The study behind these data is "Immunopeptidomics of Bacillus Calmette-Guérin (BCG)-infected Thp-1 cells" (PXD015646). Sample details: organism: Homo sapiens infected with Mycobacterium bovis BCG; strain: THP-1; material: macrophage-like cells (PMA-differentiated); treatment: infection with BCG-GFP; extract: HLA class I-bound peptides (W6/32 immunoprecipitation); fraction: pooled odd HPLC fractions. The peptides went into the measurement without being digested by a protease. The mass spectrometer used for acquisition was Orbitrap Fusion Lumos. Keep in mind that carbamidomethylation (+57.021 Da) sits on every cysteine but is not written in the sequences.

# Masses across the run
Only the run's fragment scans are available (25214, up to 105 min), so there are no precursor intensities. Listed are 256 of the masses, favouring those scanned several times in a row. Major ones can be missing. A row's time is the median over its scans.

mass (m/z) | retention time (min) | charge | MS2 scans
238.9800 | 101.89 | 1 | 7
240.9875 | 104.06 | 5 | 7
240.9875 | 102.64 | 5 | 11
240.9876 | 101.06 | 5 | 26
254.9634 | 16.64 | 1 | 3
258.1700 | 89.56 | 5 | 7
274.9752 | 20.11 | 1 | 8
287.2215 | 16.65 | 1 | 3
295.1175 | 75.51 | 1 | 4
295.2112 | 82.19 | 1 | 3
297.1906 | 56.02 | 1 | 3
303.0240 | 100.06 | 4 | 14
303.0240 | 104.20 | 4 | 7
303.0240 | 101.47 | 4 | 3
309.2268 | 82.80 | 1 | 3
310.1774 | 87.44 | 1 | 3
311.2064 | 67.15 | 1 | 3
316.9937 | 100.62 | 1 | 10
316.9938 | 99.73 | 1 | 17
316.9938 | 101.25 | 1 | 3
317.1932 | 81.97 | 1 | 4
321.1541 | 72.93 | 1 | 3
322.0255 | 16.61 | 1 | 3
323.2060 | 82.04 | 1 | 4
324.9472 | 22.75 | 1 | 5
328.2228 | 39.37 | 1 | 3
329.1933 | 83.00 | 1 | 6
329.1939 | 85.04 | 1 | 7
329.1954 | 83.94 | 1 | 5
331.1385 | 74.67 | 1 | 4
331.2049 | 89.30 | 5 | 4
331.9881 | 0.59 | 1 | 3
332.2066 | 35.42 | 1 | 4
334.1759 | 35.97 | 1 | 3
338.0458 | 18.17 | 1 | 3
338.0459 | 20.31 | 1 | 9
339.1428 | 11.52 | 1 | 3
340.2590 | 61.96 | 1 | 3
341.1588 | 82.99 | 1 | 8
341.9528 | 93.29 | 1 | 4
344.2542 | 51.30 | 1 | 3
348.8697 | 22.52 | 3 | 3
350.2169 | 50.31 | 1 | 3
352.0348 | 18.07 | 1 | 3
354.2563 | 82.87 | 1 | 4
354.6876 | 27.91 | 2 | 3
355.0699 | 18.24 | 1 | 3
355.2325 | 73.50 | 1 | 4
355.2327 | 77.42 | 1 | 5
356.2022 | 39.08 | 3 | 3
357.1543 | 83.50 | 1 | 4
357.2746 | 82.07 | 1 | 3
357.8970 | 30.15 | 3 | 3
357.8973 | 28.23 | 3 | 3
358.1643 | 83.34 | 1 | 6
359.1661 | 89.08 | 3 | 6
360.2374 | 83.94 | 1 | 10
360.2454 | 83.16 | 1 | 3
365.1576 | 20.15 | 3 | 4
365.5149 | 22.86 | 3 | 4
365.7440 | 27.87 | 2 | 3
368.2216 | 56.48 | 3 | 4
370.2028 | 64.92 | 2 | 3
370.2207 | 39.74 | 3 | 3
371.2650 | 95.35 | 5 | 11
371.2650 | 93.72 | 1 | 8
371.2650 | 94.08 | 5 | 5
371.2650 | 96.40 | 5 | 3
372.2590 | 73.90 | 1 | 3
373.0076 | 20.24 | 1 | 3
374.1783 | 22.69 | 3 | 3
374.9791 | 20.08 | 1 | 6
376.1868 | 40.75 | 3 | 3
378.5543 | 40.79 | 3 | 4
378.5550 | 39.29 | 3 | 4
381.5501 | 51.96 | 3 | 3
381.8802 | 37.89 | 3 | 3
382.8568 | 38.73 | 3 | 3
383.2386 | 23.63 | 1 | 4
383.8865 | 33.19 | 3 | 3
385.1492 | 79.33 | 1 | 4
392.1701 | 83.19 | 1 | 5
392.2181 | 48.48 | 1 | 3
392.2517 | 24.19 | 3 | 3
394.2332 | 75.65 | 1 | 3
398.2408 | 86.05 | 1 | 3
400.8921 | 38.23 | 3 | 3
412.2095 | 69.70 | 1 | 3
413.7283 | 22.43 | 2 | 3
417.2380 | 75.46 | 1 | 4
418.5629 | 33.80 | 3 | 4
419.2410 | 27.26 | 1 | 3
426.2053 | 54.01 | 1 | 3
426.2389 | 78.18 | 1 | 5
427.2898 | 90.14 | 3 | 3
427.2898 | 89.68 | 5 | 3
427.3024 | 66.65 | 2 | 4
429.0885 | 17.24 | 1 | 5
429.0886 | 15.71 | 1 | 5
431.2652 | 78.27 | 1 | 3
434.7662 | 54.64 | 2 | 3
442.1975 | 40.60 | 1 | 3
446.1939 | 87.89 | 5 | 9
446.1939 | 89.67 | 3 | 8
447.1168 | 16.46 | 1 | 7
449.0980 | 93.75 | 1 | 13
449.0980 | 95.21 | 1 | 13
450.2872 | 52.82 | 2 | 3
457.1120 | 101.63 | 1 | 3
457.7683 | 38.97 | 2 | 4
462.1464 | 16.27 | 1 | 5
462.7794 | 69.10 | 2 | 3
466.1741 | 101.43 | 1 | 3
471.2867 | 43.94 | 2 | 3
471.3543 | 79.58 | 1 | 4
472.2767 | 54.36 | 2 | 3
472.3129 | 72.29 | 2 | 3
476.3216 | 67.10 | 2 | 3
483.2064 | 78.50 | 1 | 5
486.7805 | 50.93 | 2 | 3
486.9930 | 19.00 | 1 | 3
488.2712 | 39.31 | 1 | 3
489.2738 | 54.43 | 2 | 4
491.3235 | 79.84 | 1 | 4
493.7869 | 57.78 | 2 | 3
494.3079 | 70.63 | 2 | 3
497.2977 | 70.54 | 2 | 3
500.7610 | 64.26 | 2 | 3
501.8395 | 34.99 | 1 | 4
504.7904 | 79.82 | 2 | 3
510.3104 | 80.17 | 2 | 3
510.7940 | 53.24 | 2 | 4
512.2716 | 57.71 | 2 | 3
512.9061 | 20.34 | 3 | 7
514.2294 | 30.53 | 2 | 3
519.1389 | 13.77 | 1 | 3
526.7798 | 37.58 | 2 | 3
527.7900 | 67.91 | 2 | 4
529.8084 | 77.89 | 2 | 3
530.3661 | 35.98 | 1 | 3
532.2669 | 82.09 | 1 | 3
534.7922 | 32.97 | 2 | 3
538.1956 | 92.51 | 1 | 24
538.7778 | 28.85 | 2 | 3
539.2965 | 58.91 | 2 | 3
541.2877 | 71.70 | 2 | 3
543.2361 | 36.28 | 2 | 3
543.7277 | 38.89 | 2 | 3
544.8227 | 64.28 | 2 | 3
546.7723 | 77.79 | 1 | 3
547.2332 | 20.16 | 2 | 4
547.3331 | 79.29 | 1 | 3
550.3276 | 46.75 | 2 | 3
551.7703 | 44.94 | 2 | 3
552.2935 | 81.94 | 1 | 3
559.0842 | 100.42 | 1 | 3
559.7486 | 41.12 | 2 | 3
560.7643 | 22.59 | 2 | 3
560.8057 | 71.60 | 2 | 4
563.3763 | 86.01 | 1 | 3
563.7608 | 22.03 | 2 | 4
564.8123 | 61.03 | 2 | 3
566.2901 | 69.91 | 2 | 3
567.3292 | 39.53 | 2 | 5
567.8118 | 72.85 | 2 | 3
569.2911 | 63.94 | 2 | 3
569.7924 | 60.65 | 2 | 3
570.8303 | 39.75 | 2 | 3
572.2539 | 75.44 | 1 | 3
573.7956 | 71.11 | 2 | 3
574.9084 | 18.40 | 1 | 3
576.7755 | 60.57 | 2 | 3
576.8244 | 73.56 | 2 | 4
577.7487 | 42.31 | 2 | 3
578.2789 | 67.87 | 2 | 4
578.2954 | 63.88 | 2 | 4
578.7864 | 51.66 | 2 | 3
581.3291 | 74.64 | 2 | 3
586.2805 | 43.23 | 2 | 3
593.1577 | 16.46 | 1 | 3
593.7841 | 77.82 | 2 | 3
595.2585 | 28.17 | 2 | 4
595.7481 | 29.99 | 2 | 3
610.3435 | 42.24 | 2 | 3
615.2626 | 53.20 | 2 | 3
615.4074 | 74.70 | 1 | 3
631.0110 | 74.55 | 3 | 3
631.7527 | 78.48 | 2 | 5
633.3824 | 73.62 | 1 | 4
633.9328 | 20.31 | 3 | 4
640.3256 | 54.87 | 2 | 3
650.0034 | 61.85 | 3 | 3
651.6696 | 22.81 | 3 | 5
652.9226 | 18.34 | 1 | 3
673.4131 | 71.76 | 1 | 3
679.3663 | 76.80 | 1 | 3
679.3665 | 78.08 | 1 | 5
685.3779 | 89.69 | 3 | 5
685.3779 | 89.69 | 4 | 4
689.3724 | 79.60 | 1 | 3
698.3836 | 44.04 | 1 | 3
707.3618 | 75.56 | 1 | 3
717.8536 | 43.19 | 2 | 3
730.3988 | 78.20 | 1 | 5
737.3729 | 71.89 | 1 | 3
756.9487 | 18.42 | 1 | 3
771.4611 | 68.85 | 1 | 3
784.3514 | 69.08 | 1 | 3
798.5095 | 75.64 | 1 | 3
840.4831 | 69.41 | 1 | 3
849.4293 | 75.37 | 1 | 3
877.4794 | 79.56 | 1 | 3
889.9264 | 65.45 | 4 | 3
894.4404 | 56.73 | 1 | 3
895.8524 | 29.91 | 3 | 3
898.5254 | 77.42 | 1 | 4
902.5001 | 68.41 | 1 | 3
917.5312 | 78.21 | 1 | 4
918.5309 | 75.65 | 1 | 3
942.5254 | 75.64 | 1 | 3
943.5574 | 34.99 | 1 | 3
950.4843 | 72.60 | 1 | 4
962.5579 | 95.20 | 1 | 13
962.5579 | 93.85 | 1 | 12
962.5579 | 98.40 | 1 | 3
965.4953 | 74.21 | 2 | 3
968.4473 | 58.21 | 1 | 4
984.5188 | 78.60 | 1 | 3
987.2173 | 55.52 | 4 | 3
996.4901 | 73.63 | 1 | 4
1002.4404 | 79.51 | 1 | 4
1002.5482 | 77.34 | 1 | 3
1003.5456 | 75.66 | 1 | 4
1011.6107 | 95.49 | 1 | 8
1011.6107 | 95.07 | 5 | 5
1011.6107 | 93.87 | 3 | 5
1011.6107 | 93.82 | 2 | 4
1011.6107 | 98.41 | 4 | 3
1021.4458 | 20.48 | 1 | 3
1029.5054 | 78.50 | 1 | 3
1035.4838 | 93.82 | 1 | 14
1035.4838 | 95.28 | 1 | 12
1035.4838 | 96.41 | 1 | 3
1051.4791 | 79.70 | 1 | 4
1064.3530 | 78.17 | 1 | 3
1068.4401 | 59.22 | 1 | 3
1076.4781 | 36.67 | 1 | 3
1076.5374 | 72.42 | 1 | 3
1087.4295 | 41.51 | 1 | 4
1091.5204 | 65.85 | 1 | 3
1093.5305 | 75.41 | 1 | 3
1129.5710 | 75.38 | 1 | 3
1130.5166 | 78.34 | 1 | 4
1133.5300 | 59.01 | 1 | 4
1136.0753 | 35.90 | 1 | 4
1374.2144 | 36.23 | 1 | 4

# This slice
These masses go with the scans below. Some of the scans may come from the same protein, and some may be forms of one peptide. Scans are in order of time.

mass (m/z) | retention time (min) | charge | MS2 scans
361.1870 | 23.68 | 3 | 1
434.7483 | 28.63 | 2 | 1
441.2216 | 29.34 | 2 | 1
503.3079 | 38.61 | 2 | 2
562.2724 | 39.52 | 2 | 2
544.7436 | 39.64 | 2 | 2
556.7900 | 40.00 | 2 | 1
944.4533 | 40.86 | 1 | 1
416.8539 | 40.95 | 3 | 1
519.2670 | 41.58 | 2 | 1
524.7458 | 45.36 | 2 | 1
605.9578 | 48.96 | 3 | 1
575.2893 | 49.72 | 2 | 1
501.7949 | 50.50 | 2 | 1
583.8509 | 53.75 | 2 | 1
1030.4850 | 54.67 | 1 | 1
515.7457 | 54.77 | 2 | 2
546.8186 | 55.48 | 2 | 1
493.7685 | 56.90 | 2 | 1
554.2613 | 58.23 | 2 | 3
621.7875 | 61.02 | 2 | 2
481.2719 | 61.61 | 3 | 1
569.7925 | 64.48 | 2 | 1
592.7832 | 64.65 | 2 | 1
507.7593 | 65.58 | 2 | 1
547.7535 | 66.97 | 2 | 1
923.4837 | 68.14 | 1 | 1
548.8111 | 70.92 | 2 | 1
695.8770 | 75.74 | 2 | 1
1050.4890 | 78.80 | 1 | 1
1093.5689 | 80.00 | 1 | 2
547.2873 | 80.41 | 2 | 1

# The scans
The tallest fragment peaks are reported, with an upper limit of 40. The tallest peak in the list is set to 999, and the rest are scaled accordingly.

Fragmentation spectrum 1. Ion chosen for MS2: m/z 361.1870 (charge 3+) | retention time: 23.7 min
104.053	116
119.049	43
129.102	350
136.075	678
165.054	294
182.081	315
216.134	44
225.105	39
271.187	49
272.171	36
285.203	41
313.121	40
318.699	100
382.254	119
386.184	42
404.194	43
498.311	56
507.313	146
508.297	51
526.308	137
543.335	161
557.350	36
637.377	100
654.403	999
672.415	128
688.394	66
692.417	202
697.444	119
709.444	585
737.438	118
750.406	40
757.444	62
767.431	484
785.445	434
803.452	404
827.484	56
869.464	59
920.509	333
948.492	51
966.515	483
Candidate: DPRKGSKMY
Certainty: confident
From: Sorting nexin-9 (SNX9, Q9Y5X1, Homo sapiens)
Ion assignments:
immonium M	104.053
immonium Y	136.075
y1	182.081
y2	313.121
int. PRK	382.254
int. GSKM	404.194
int. PRKGS	526.308
int. PRKGSK	654.403
y7	869.464
y8-H2O	948.492
y8	966.515

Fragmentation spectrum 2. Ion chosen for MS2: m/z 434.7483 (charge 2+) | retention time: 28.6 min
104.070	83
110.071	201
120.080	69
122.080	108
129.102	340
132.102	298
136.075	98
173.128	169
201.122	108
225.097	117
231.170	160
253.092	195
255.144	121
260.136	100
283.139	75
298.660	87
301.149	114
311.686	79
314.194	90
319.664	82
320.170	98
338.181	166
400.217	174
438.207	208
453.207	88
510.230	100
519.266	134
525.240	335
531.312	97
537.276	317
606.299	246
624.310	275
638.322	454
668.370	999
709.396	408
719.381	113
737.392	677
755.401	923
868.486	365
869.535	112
Candidate: LSHDGKVL
Certainty: confident
From: Sialoadhesin (SIGLEC1, Q9BZZ2, Homo sapiens)
Ion assignments:
immonium H	110.071
y1	132.102
a2	173.128
b2	201.122
int. SH	225.097
y2	231.170
int. HD	253.092
int. DGK	301.149
b6++	319.664
b3-H2O	320.170
b3	338.181
int. DGKV	400.217
int. HDGK	438.207
b4	453.207
b5	510.230
y5	531.312
b6	638.322
y6	668.370
a7	709.396
b7-H2O	719.381
b7	737.392
y7	755.401
p	868.486

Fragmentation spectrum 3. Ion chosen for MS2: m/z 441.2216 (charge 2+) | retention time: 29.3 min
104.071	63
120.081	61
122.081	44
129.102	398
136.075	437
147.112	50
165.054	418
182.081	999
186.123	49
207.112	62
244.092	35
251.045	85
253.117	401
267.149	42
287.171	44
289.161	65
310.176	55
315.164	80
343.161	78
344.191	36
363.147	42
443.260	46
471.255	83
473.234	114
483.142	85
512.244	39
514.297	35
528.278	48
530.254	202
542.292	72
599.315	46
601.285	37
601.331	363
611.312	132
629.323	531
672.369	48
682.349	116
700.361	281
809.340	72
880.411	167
Candidate: TGKGEGVAY
Certainty: confident
From: Myoferlin (MYOF, Q9NZM1, Homo sapiens) (or a close relative)
Ion assignments:
immonium Y	136.075
y1	182.081
int. GK	186.123
int. GEG	244.092
y2	253.117
b3	287.171
b7++	315.164
int. GEGV	343.161
b4	344.191
b5	473.234
b6-H2O	512.244
b6	530.254
a7	601.331
b7-H2O	611.312
b7	629.323
a8	672.369
b8-H2O	682.349
b8	700.361

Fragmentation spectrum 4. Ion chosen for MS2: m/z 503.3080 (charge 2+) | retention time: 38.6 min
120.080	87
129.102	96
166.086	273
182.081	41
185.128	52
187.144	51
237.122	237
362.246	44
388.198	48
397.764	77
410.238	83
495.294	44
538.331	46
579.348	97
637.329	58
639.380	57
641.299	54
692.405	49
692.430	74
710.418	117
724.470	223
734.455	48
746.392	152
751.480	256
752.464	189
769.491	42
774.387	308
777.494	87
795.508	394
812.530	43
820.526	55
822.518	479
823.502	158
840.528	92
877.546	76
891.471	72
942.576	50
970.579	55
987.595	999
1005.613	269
Candidate: QGKIKTIAF
Certainty: confident
From: Pumilio homolog 3 (PUM3, Q15397, Homo sapiens)
Ion assignments:
immonium F	120.080
y1	166.086
int. IA	185.128
y2	237.122
b4-NH3	410.238
b5-NH3	538.331
y5	579.348
b6-NH3	639.380
y6	692.430
b7-H2O	751.480
b7-NH3	752.464
b7	769.491
a8	812.530
y7	820.526
b8-H2O	822.518
b8-NH3	823.502
b8	840.528
y8	877.546

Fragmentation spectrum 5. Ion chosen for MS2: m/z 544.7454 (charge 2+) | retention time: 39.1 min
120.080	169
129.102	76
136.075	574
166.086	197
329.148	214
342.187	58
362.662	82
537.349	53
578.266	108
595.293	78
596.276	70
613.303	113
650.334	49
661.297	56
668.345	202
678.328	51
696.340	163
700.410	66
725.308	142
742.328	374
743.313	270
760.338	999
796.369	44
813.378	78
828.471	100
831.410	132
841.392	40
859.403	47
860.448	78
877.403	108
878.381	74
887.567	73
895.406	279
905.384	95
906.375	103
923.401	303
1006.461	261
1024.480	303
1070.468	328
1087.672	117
Candidate: QGRPSSM[+15.9949]YF
Certainty: confident
From: Regulator of nonsense transcripts 1 (UPF1, Q92900, Homo sapiens)
Ion assignments:
immonium F	120.080
immonium Y	136.075
y1	166.086
y2	329.148
b3	342.187
b6-H2O	595.293
b6-NH3	596.276
b6	613.303
b7-CH4SO	696.340
b7-H2O	742.328
b7-NH3	743.313
b7	760.338
b8-CH4SO	859.403
a8	895.406
b8-H2O	905.384
b8-NH3	906.375
b8	923.401

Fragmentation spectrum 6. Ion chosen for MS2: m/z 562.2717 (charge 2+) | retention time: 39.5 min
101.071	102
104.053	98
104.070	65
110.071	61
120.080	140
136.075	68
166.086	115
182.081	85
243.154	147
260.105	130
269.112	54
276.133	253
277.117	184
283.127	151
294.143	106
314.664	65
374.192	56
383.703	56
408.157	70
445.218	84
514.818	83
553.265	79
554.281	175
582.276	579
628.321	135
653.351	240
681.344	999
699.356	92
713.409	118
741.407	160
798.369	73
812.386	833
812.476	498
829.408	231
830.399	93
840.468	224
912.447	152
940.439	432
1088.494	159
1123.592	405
Candidate: EPVHHVMQF
Certainty: confident
From: Plexin-D1 (PLXND1, Q9Y4D7, Homo sapiens)
Ion assignments:
immonium Q	101.071
immonium M	104.053
immonium H	110.071
immonium F	120.080
y1	166.086
int. MQ	260.105
y2-H2O	276.133
y2-NH3	277.117
y2	294.143
int. VHH	374.192
y3-NH3	408.157
b4-H2O	445.218
p-H2O++	553.265
b5-H2O	582.276
b6-H2O	681.344
b6	699.356
y6	798.369
b7-H2O	812.386
b7	830.399
b8-H2O	940.439

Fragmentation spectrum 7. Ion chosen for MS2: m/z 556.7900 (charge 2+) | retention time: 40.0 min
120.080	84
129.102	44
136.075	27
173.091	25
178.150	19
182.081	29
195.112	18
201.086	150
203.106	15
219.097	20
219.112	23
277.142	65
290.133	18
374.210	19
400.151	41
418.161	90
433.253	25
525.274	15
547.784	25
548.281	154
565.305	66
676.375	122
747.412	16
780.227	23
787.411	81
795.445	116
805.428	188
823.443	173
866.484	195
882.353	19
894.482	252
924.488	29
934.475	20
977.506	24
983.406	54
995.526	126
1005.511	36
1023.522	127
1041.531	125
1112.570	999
Candidate: RLYDKFAEA
Certainty: confident
From: Rho GTPase-activating protein 30 (ARHGAP30, Q7Z6I6, Homo sapiens)
Ion assignments:
immonium F	120.080
immonium Y	136.075
y2-H2O	201.086
y2	219.097
y3	290.133
b3	433.253
p-H2O++	547.784
b4	548.281
b5	676.375
a6	795.445
b6-H2O	805.428
b6	823.443
a7	866.484
b7	894.482
a8	995.526
b8-H2O	1005.511
b8	1023.522
p	1112.570

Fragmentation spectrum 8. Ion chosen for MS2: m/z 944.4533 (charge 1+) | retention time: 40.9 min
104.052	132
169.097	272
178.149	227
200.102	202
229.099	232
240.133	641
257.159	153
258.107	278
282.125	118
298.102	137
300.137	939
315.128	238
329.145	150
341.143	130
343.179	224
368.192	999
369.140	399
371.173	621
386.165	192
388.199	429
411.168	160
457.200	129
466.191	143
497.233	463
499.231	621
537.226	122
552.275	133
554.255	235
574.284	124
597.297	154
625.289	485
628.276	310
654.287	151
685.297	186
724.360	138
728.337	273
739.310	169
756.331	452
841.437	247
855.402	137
Candidate: MPAAQEGAVA
Certainty: confident
From: Tapasin (TAPBP, O15533, Homo sapiens)
Ion assignments:
immonium M	104.052
b2	229.099
int. PAA	240.133
int. EGA	258.107
b3	300.137
int. QEG	315.128
int. AQE	329.145
a4	343.179
int. PAAQ	368.192
b4	371.173
int. AQEG	386.165
int. PAAQE	497.233
b5	499.231
int. PAAQEG	554.255
y6	574.284
b6	628.276
b7	685.297
a8	728.337
b8-NH3	739.310
b8	756.331
b9	855.402

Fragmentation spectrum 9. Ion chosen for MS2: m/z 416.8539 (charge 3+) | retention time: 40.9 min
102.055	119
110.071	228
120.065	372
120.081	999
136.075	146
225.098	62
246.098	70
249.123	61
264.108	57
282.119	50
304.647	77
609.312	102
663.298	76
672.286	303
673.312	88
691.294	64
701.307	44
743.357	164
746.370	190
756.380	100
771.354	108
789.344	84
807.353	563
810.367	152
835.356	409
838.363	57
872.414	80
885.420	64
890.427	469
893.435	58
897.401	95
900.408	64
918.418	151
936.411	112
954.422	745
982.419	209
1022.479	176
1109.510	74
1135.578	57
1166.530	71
Candidate: GSHSM[+15.9949]RYFFT
Certainty: confident
From: HLA class I histocompatibility antigen, A alpha chain (HLA-A, P04439, Homo sapiens)
Ion assignments:
y1-H2O	102.055
immonium H	110.071
y1	120.065
immonium F	120.081
immonium Y	136.075
int. SH	225.098
y2-H2O	249.123
b3-H2O	264.108
b3	282.119
b6	672.286
b7-CH4SO	771.354
a7	807.353
b7	835.356
b8-CH4SO	918.418
a8	954.422
b8	982.419

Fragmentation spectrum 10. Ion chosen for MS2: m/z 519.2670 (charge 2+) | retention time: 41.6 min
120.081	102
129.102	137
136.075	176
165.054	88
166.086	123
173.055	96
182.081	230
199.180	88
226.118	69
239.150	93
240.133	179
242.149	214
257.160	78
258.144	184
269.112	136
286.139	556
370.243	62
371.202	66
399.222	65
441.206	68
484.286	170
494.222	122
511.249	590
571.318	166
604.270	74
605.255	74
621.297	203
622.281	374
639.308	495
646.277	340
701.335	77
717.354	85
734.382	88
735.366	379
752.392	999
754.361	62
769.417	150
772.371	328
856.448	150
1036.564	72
Candidate: DGIIQKNSY
Certainty: confident
From: Cyclic AMP-dependent transcription factor ATF-6 alpha (ATF6, P18850, Homo sapiens)
Ion assignments:
immonium Y	136.075
b2	173.055
y1	182.081
int. IQ	242.149
int. QK	257.160
a3	258.144
y2	269.112
b3	286.139
int. IQK	370.243
int. QKN	371.202
b4	399.222
int. IQKN	484.286
y4-NH3	494.222
y4	511.249
y5-H2O	621.297
y5-NH3	622.281
y5	639.308
y6-H2O	734.382
y6-NH3	735.366
y6	752.392
b7	769.417
b8	856.448

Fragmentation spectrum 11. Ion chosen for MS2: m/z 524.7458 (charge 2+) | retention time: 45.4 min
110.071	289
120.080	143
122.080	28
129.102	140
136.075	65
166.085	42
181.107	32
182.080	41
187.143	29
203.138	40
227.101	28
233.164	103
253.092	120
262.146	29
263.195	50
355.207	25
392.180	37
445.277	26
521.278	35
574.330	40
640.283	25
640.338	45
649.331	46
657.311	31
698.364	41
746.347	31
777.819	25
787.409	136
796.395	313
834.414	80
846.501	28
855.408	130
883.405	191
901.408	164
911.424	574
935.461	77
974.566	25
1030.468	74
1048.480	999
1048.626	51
Candidate: HDFRTPEF
Certainty: confident
From: Anoctamin-6 (ANO6, Q4KMQ2, Homo sapiens)
Ion assignments:
immonium H	110.071
immonium F	120.080
y1	166.085
int. PE	227.101
b2	253.092
int. RTP	355.207
y3	392.180
b5-NH3	640.283
y5	649.331
b5	657.311
y6	796.395
a7	855.408
b7	883.405
y7	911.424
p	1048.480

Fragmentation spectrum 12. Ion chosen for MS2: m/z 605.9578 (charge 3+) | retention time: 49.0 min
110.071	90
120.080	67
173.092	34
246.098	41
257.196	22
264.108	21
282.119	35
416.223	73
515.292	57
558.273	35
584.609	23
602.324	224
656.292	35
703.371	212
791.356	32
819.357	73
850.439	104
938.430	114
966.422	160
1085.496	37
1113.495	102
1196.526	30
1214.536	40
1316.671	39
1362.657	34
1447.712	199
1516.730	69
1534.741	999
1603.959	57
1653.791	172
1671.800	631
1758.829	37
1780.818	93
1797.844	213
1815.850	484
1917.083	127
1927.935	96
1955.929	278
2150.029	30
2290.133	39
Candidate: GSHSMRYFFTSVSRPG
Certainty: confident
From: HLA class I histocompatibility antigen, A alpha chain (HLA-A, P04439, Homo sapiens)
Ion assignments:
immonium H	110.071
immonium F	120.080
y2	173.092
b3-H2O	264.108
b3	282.119
y4	416.223
y5	515.292
y6	602.324
b6	656.292
y7	703.371
a7	791.356
b7	819.357
y8	850.439
a8	938.430
b8	966.422
a9	1085.496
b9	1113.495
b10-H2O	1196.526
b10	1214.536
y11	1316.671
y12	1447.712
y13-H2O	1516.730
y13	1534.741
y14-H2O	1653.791
y14	1671.800
y15	1758.829
p	1815.850

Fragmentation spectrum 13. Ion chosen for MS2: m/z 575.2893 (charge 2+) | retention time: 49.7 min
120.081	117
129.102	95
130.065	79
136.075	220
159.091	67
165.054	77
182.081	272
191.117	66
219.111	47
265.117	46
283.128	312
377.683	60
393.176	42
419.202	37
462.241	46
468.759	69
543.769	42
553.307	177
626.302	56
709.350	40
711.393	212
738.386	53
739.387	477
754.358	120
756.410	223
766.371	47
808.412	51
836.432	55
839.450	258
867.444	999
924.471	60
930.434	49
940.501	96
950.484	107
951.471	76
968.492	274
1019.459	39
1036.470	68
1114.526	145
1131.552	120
Candidate: LPRGEWQTY
Certainty: confident
From: Protein sidekick-1 (SDK1, Q7Z5N4, Homo sapiens)
Ion assignments:
immonium Y	136.075
immonium W	159.091
y1	182.081
y2-H2O	265.117
y2	283.128
y3-H2O	393.176
b5	553.307
int. PRGEW	626.302
a6	711.393
b6	739.387
int. PRGEWQ	754.358
a7	839.450
b7	867.444
a8	940.501
b8-H2O	950.484
b8-NH3	951.471
b8	968.492
y8-NH3	1019.459

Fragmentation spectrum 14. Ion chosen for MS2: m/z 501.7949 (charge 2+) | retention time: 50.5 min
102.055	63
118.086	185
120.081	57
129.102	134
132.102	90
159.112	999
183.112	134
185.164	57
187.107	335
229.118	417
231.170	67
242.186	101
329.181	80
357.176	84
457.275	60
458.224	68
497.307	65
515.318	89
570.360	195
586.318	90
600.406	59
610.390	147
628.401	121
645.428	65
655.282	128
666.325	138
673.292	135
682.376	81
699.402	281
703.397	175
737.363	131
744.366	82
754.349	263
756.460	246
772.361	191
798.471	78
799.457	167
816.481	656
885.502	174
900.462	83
Candidate: SVLKSIQEV
Certainty: confident
From: Exosome RNA helicase MTR4 (MTREX, P42285, Homo sapiens)
Ion assignments:
immonium E	102.055
y1	118.086
a2	159.112
b2	187.107
y2-H2O	229.118
int. LK	242.186
int. SIQ	329.181
y3-H2O	357.176
int. KSIQ	457.275
int. SIQE	458.224
b5-H2O	497.307
b5	515.318
a6	600.406
b6-H2O	610.390
b6	628.401
y6	703.397
b7	756.460
y7-H2O	798.471
y7-NH3	799.457
y7	816.481
b8	885.502

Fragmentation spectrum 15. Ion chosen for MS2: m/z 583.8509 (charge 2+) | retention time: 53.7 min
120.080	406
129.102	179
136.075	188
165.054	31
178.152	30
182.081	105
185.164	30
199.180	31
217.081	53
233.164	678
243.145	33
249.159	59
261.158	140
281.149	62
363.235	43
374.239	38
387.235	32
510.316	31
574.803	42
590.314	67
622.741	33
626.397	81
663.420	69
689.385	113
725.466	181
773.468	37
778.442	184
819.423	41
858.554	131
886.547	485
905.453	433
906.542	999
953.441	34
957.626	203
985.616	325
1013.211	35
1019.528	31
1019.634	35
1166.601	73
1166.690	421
Candidate: FIKDRILVY
Certainty: confident
From: Tetratricopeptide repeat protein 13 (TTC13, Q8NBP0, Homo sapiens)
Ion assignments:
immonium F	120.080
immonium Y	136.075
y1	182.081
a2	233.164
b2-H2O	243.145
b2	261.158
y2	281.149
b6++	387.235
y8++	510.316
y5	663.420
b6	773.468
y6	778.442
a7	858.554
b7	886.547
y7	906.542
a8	957.626
b8	985.616
y8	1019.634
p	1166.690

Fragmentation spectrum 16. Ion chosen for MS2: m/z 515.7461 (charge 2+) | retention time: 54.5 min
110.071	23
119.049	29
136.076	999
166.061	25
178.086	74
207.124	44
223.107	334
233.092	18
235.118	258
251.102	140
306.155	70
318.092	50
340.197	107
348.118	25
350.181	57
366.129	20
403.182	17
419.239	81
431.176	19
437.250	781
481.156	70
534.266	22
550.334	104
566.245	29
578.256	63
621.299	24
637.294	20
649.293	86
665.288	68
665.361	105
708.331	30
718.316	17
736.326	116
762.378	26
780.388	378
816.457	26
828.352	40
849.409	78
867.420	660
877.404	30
Candidate: YSDDIPHAL
Certainty: confident
From: Eukaryotic translation initiation factor 3 subunit E (EIF3E, P60228, Homo sapiens)
Ion assignments:
immonium H	110.071
immonium Y	136.076
int. PH-CO	207.124
a2	223.107
b2-H2O	233.092
int. PH	235.118
b2	251.102
int. PHA	306.155
int. SDD	318.092
y3	340.197
b3-H2O	348.118
b3	366.129
y4-H2O	419.239
int. SDDI	431.176
y4	437.250
b4	481.156
y5	550.334
y6	665.361
y7-H2O	762.378
y7	780.388
b7	828.352
y8-H2O	849.409
y8	867.420

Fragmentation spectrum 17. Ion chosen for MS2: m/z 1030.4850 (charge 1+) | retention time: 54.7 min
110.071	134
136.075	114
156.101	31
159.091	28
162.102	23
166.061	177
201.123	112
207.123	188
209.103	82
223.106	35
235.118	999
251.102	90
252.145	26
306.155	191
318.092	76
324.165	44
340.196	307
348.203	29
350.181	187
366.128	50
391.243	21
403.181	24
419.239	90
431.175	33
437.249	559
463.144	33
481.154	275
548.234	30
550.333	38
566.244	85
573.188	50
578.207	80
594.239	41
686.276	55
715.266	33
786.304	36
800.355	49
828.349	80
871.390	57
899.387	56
The same neutral mass as scan 16, in a different charge state and at about the same time. Shared peaks include that scan's b2, b3, b4, b7, y3, y4 and y5.
Candidate: YSDDIPHAL
Certainty: confident
From: Eukaryotic translation initiation factor 3 subunit E (EIF3E, P60228, Homo sapiens)
Ion assignments:
immonium H	110.071
immonium Y	136.075
a2	223.106
b2	251.102
int. PHA	306.155
int. SDD	318.092
y3	340.196
int. IPH	348.203
b3	366.128
y4-H2O	419.239
int. SDDI	431.175
y4	437.249
b4-H2O	463.144
b4	481.154
y5	550.333
a5	566.244
b5	594.239
a7	800.355
b7	828.349
a8	871.390
b8	899.387

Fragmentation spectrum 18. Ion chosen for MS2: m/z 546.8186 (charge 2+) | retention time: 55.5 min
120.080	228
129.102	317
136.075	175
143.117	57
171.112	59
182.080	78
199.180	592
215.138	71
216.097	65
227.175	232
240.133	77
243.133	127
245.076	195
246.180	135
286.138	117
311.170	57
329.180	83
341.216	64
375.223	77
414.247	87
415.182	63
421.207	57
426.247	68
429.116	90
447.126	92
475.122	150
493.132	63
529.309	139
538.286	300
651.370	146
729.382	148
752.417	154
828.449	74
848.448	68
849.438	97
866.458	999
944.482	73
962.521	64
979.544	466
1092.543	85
Candidate: ILNTIYEKV
Certainty: confident
From: Anoctamin-6 (ANO6, Q4KMQ2, Homo sapiens)
Ion assignments:
immonium Y	136.075
a2	199.180
int. TI	215.138
int. NT	216.097
b2	227.175
y2	246.180
int. LNT-H2O	311.170
int. LNT	329.180
b3	341.216
y3	375.223
int. YEK	421.207
y4	538.286
y5	651.370
y6	752.417
y7-H2O	848.448
y7-NH3	849.438
y7	866.458
y8-NH3	962.521
y8	979.544

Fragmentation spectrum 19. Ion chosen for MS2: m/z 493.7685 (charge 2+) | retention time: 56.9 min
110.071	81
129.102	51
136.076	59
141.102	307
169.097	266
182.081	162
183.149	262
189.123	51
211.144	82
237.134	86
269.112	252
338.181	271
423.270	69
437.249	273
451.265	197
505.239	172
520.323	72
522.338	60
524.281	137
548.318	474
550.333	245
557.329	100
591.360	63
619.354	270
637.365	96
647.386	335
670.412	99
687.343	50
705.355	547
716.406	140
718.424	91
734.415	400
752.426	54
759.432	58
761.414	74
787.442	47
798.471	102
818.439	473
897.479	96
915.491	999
Candidate: APISLHVSY
Certainty: confident
From: Sialoadhesin (SIGLEC1, Q9BZZ2, Homo sapiens)
Ion assignments:
immonium H	110.071
immonium Y	136.076
a2	141.102
b2	169.097
y1	182.081
int. PI-CO	183.149
int. PI	211.144
int. HV	237.134
y2	269.112
int. SLH	338.181
int. SLHV	437.249
int. ISLH	451.265
y4	505.239
int. PISLH	548.318
a6	591.360
b6	619.354
int. PISLHV	647.386
y6-H2O	687.343
y6	705.355
b7	718.424
b8-H2O	787.442
y7	818.439
y8-H2O	897.479
y8	915.491

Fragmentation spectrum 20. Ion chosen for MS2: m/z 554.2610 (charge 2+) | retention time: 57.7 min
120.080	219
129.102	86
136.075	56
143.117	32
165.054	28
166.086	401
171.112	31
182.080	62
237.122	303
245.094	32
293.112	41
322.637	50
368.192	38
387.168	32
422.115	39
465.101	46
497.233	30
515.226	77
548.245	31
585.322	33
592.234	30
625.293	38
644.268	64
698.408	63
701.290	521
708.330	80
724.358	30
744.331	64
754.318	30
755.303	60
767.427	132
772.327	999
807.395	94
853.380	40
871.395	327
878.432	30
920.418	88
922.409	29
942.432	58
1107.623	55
Candidate: M[+15.9949]PAAQEGAVAF
Certainty: confident
From: Tapasin (TAPBP, O15533, Homo sapiens)
Ion assignments:
immonium F	120.080
int. AV-CO	143.117
y1	166.086
int. AV	171.112
y2	237.122
b2	245.094
int. PAAQ	368.192
b4	387.168
int. PAAQE	497.233
b5	515.226
b6	644.268
b7	701.290
b8-CH4SO	708.330
a8	744.331
b8-H2O	754.318
b8-NH3	755.303
b8	772.327
b9-CH4SO	807.395
b9-H2O	853.380
b9	871.395
b10-CH4SO	878.432
b10	942.432

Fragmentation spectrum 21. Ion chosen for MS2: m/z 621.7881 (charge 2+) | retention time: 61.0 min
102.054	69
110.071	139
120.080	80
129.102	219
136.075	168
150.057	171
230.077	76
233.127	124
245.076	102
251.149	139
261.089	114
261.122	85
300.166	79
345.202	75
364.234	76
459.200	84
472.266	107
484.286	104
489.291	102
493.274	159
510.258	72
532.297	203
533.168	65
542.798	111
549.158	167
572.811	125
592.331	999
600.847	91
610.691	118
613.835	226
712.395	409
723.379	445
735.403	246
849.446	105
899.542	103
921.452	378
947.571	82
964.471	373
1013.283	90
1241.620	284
Candidate: HLIEEINDEM
Certainty: confident
From: Protein mono-ADP-ribosyltransferase PARP14 (PARP14, Q460N5, Homo sapiens)
Ion assignments:
immonium E	102.054
immonium H	110.071
y1	150.057
b2	251.149
y2-H2O	261.089
b3	364.234
b4	493.274
b6	735.403
b7	849.446
b8	964.471

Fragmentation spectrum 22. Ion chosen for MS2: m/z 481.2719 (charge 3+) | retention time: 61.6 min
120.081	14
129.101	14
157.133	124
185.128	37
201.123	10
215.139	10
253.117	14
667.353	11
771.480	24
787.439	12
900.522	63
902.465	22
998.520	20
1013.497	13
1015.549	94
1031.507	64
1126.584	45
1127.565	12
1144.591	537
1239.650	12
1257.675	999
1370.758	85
Candidate: ALLEDEERVVRL
Certainty: confident
From: Extended synaptotagmin-2 (ESYT2, A0FGR8, Homo sapiens)
Ion assignments:
a2	157.133
b2	185.128
y6	771.480
y7	900.522
y8-NH3	998.520
y8	1015.549
y9-H2O	1126.584
y9-NH3	1127.565
y9	1144.591
y10	1257.675
y11	1370.758

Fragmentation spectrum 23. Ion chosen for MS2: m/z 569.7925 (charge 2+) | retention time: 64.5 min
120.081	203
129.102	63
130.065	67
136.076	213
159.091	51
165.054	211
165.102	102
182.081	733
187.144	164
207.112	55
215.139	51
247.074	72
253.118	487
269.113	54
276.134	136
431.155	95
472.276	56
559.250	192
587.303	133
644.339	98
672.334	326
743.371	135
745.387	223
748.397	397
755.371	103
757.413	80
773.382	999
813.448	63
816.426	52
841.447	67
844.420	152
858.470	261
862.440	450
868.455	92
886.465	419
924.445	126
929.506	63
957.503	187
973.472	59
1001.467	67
Candidate: TLKEDWIAY
Certainty: confident
From: Mitogen-activated protein kinase kinase kinase kinase 4 (MAP4K4, O95819, Homo sapiens)
Ion assignments:
immonium Y	136.076
immonium W	159.091
y1	182.081
a2	187.144
b2	215.139
y2	253.118
int. EDW	431.155
b4	472.276
int. KEDW	559.250
b5	587.303
a6	745.387
b6-H2O	755.371
b6	773.382
a7	858.470
b7-H2O	868.455
b7	886.465
y7	924.445
a8	929.506
b8	957.503

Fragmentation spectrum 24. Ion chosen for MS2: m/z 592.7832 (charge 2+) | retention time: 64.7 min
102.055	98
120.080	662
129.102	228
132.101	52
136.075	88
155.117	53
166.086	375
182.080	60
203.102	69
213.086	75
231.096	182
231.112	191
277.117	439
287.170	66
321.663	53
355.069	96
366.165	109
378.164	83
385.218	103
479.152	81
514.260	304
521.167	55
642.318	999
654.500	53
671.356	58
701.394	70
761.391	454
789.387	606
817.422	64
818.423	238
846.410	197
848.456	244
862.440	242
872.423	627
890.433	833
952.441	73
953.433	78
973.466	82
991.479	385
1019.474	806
Candidate: RDIEQFTEF
Certainty: confident
From: Elongator complex protein 3 (ELP3, Q9H9T3, Homo sapiens)
Ion assignments:
immonium E	102.055
immonium F	120.080
y1	166.086
int. TE-CO	203.102
int. TE-H2O	213.086
int. TE	231.096
y2-H2O	277.117
b5++	321.663
y3-H2O	378.164
b3	385.218
b4	514.260
b5	642.318
a6	761.391
b6	789.387
a7	862.440
b7-H2O	872.423
b7	890.433
a8	991.479
b8	1019.474

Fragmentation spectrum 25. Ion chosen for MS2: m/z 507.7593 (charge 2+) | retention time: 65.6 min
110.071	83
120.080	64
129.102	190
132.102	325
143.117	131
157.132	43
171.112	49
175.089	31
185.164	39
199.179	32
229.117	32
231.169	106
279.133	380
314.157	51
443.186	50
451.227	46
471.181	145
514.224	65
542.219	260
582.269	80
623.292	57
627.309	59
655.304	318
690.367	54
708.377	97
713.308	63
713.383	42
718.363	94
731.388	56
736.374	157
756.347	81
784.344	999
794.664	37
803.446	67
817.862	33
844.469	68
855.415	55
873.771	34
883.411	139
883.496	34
Candidate: AMMHALEVL
Certainty: confident
From: Protein enabled homolog (ENAH, Q8N8S7, Homo sapiens)
Ion assignments:
immonium H	110.071
y1	132.102
a2	175.089
int. EV	229.117
y2	231.169
a4	443.186
int. HALE	451.227
b4	471.181
a5	514.224
b5	542.219
a6	627.309
b6	655.304
a7	756.347
b7	784.344
a8	855.415
b8	883.411

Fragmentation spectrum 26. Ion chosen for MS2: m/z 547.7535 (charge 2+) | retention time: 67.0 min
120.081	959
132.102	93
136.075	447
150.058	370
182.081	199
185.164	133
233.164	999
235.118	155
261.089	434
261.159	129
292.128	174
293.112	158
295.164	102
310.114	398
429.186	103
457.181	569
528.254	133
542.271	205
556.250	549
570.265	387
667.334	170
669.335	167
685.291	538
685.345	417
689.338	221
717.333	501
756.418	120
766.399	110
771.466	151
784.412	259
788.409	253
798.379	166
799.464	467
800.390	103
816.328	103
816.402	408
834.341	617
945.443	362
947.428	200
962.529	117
Candidate: FIDGHFVEM
Certainty: confident
From: Uncharacterized protein KIAA0232 (KIAA0232, Q92628, Homo sapiens)
Ion assignments:
immonium F	120.081
y1	150.058
a2	233.164
y2-H2O	261.089
b2	261.159
int. DGH	310.114
int. DGHF	457.181
a5	542.271
b5	570.265
a6	689.338
b6	717.333
a7	788.409
y7-H2O	816.328
b7	816.402
y7	834.341
b8	945.443
y8	947.428

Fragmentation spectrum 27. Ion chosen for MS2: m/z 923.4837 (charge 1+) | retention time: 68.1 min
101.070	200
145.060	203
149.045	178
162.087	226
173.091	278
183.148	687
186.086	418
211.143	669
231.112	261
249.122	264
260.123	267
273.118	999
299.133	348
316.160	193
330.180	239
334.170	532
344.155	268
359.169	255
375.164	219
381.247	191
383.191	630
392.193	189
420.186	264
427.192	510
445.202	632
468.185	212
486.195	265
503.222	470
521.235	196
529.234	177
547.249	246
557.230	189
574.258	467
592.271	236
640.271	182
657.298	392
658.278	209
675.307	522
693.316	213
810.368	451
Candidate: TASGQFTVL
Certainty: confident
From: E3 ubiquitin-protein ligase RING2 (RNF2, Q99496, Homo sapiens)
Ion assignments:
immonium Q	101.070
b2	173.091
b3	260.123
int. SGQ	273.118
b4-H2O	299.133
int. ASGQ	344.155
int. SGQF	420.186
b5-H2O	427.192
b5	445.202
b6-H2O	574.258
b6	592.271
b7-H2O	675.307
b7	693.316

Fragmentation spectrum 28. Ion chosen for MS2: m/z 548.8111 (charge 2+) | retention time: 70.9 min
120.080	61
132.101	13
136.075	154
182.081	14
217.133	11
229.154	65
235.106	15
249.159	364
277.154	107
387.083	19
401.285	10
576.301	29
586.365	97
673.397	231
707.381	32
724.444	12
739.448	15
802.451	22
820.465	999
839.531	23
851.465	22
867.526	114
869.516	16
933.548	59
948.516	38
Candidate: YIFSGQIRL
Certainty: confident
From: Gigaxonin (GAN, Q9H2C0, Homo sapiens)
Ion assignments:
immonium F	120.080
y1	132.101
immonium Y	136.075
int. FS	235.106
a2	249.159
b2	277.154
y3	401.285
y5	586.365
y6	673.397
y7-H2O	802.451
y7	820.465
y8	933.548

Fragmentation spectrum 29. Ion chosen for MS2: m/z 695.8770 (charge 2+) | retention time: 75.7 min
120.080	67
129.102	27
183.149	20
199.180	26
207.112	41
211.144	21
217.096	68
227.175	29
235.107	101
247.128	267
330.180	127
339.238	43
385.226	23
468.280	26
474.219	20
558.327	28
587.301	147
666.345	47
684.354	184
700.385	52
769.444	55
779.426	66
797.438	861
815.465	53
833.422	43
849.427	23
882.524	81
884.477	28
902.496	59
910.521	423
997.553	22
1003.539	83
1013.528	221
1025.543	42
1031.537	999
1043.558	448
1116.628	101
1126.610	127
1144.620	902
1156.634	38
Candidate: FSLPIKESEIID
Certainty: confident
From: Small ribosomal subunit protein uS5 (RPS2, P15880, Homo sapiens)
Ion assignments:
immonium F	120.080
int. LP-CO	183.149
int. II-CO	199.180
a2	207.112
int. LP	211.144
b2-H2O	217.096
int. II	227.175
b2	235.107
y2	247.128
b3-H2O	330.180
int. PIK	339.238
int. PIKE	468.280
int. KESE	474.219
b5	558.327
int. PIKESE	684.354
b7	815.465
y7	833.422
b8-H2O	884.477
b8	902.496
a9	1003.539
b9-H2O	1013.528
y9-H2O	1025.543
b9	1031.537
y9	1043.558
a10	1116.628
b10-H2O	1126.610
b10	1144.620
y10	1156.634

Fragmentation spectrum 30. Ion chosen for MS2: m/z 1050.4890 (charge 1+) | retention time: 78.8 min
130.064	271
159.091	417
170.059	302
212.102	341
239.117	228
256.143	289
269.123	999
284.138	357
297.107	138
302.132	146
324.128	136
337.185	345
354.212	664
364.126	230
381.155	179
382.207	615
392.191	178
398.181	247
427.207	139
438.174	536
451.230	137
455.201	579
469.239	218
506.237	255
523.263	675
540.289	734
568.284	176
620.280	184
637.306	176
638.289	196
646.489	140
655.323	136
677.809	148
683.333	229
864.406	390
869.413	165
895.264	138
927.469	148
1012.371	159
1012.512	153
Candidate: WPNGISVDY
Certainty: confident
From: Prolow-density lipoprotein receptor-related protein 1 (LRP1, Q07954, Homo sapiens)
Ion assignments:
immonium W	159.091
a2	256.143
int. PNG	269.123
b2	284.138
y2	297.107
int. SVD	302.132
int. PNGI	382.207
b3	398.181
a4	427.207
b4-NH3	438.174
b4	455.201
int. PNGIS	469.239
a5	540.289
b5	568.284
b6-H2O	637.306
b6-NH3	638.289
b6	655.323
y8	864.406
b8	869.413

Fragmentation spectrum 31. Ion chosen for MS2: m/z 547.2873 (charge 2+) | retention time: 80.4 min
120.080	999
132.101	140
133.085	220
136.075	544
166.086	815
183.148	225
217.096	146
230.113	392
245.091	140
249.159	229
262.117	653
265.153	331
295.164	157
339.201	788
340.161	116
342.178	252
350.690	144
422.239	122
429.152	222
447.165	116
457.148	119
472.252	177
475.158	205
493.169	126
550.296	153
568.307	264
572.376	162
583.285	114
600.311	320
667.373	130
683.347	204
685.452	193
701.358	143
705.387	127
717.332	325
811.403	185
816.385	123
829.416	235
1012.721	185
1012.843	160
Candidate: FNPIQTQVF
Certainty: confident
From: U5 small nuclear ribonucleoprotein 200 kDa helicase (SNRNP200, O75643, Homo sapiens)
Ion assignments:
immonium F	120.080
y1	166.086
int. QT	230.113
b2-NH3	245.091
b2	262.117
y2	265.153
int. PIQ	339.201
b4	472.252
int. PIQTQ	568.307
b5-NH3	583.285
b5	600.311
int. PIQTQV	667.373
b6-H2O	683.347
b6	701.358
b7-H2O	811.403
b7	829.416

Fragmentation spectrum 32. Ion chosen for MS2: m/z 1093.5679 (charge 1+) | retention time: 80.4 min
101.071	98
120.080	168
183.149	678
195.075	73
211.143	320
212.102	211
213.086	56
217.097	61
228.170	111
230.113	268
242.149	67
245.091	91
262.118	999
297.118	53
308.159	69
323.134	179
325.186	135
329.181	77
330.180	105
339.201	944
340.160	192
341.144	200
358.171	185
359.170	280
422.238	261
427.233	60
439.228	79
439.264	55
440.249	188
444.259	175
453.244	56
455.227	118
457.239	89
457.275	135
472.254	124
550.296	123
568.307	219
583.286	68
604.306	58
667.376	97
Candidate: FNPIQTQVF
Certainty: probable
From: U5 small nuclear ribonucleoprotein 200 kDa helicase (SNRNP200, O75643, Homo sapiens)
Ion assignments:
immonium Q	101.071
immonium F	120.080
b2	262.118
int. NPI	325.186
int. TQV	329.181
int. PIQ	339.201
int. QTQ-H2O	340.160
int. QTQ	358.171
b3	359.170
int. PIQT	440.249
a4	444.259
int. NPIQ	453.244
b4-NH3	455.227
int. QTQV	457.239
b4	472.254
int. PIQTQ	568.307
b5-NH3	583.286
y5-H2O	604.306
int. PIQTQV	667.376

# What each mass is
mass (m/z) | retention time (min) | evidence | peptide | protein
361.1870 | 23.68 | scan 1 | DPRKGSKMY | SNX9
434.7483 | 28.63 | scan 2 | LSHDGKVL | SIGLEC1
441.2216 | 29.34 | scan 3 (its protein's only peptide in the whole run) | TGKGEGVAY | MYOF (or a close relative) (rests on one peptide)
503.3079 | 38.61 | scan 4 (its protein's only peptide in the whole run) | QGKIKTIAF | PUM3 (rests on one peptide)
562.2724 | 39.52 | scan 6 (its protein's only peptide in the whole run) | EPVHHVMQF | PLXND1 (rests on one peptide)
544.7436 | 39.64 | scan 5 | QGRPSSM[+15.9949]YF | UPF1
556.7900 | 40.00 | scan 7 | RLYDKFAEA | ARHGAP30
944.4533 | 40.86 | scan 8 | MPAAQEGAVA | TAPBP
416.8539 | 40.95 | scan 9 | GSHSM[+15.9949]RYFFT | HLA-A
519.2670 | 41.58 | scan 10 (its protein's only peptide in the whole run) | DGIIQKNSY | ATF6 (rests on one peptide)
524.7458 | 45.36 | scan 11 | HDFRTPEF | ANO6
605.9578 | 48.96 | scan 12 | GSHSMRYFFTSVSRPG | HLA-A
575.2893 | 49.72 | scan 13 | LPRGEWQTY | SDK1
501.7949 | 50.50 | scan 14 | SVLKSIQEV | MTREX
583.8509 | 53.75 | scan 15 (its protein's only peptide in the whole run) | FIKDRILVY | TTC13 (rests on one peptide)
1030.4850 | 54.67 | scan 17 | YSDDIPHAL | EIF3E
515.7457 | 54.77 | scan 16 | YSDDIPHAL | EIF3E
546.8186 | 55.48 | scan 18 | ILNTIYEKV | ANO6
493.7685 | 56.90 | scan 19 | APISLHVSY | SIGLEC1
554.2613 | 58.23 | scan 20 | M[+15.9949]PAAQEGAVAF | TAPBP
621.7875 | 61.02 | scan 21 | HLIEEINDEM | PARP14
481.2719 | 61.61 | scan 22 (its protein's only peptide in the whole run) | ALLEDEERVVRL | ESYT2 (rests on one peptide)
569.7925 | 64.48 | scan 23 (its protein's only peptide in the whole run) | TLKEDWIAY | MAP4K4 (rests on one peptide)
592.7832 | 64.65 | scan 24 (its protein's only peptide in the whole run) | RDIEQFTEF | ELP3 (rests on one peptide)
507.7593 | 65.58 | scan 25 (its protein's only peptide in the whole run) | AMMHALEVL | ENAH (rests on one peptide)
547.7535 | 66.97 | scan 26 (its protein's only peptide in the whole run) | FIDGHFVEM | KIAA0232 (rests on one peptide)
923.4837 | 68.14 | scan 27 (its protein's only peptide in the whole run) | TASGQFTVL | RNF2 (rests on one peptide)
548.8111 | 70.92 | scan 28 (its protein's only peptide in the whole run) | YIFSGQIRL | GAN (rests on one peptide)
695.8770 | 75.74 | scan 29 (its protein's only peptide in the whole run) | FSLPIKESEIID | RPS2 (rests on one peptide)
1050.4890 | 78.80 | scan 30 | WPNGISVDY | LRP1
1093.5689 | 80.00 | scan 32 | FNPIQTQVF | SNRNP200
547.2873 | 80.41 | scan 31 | FNPIQTQVF | SNRNP200

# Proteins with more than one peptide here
- Scans 2 and 19: 2 peptides of Sialoadhesin (SIGLEC1, Q9BZZ2, Homo sapiens). These scans cover residues 974-982 and 1379-1386 of its 1709 residues.
- Scans 8 and 20: 2 peptides of Tapasin (TAPBP, O15533, Homo sapiens). These scans cover residues 228-238 of its 448 residues.
- Scans 9 and 12: 2 peptides of HLA class I histocompatibility antigen, A alpha chain (HLA-A, P04439, Homo sapiens). These scans cover residues 25-40 of its 365 residues.
- Scans 11 and 18: 2 peptides of Anoctamin-6 (ANO6, Q4KMQ2, Homo sapiens). These scans cover residues 43-50 and 522-530 of its 910 residues.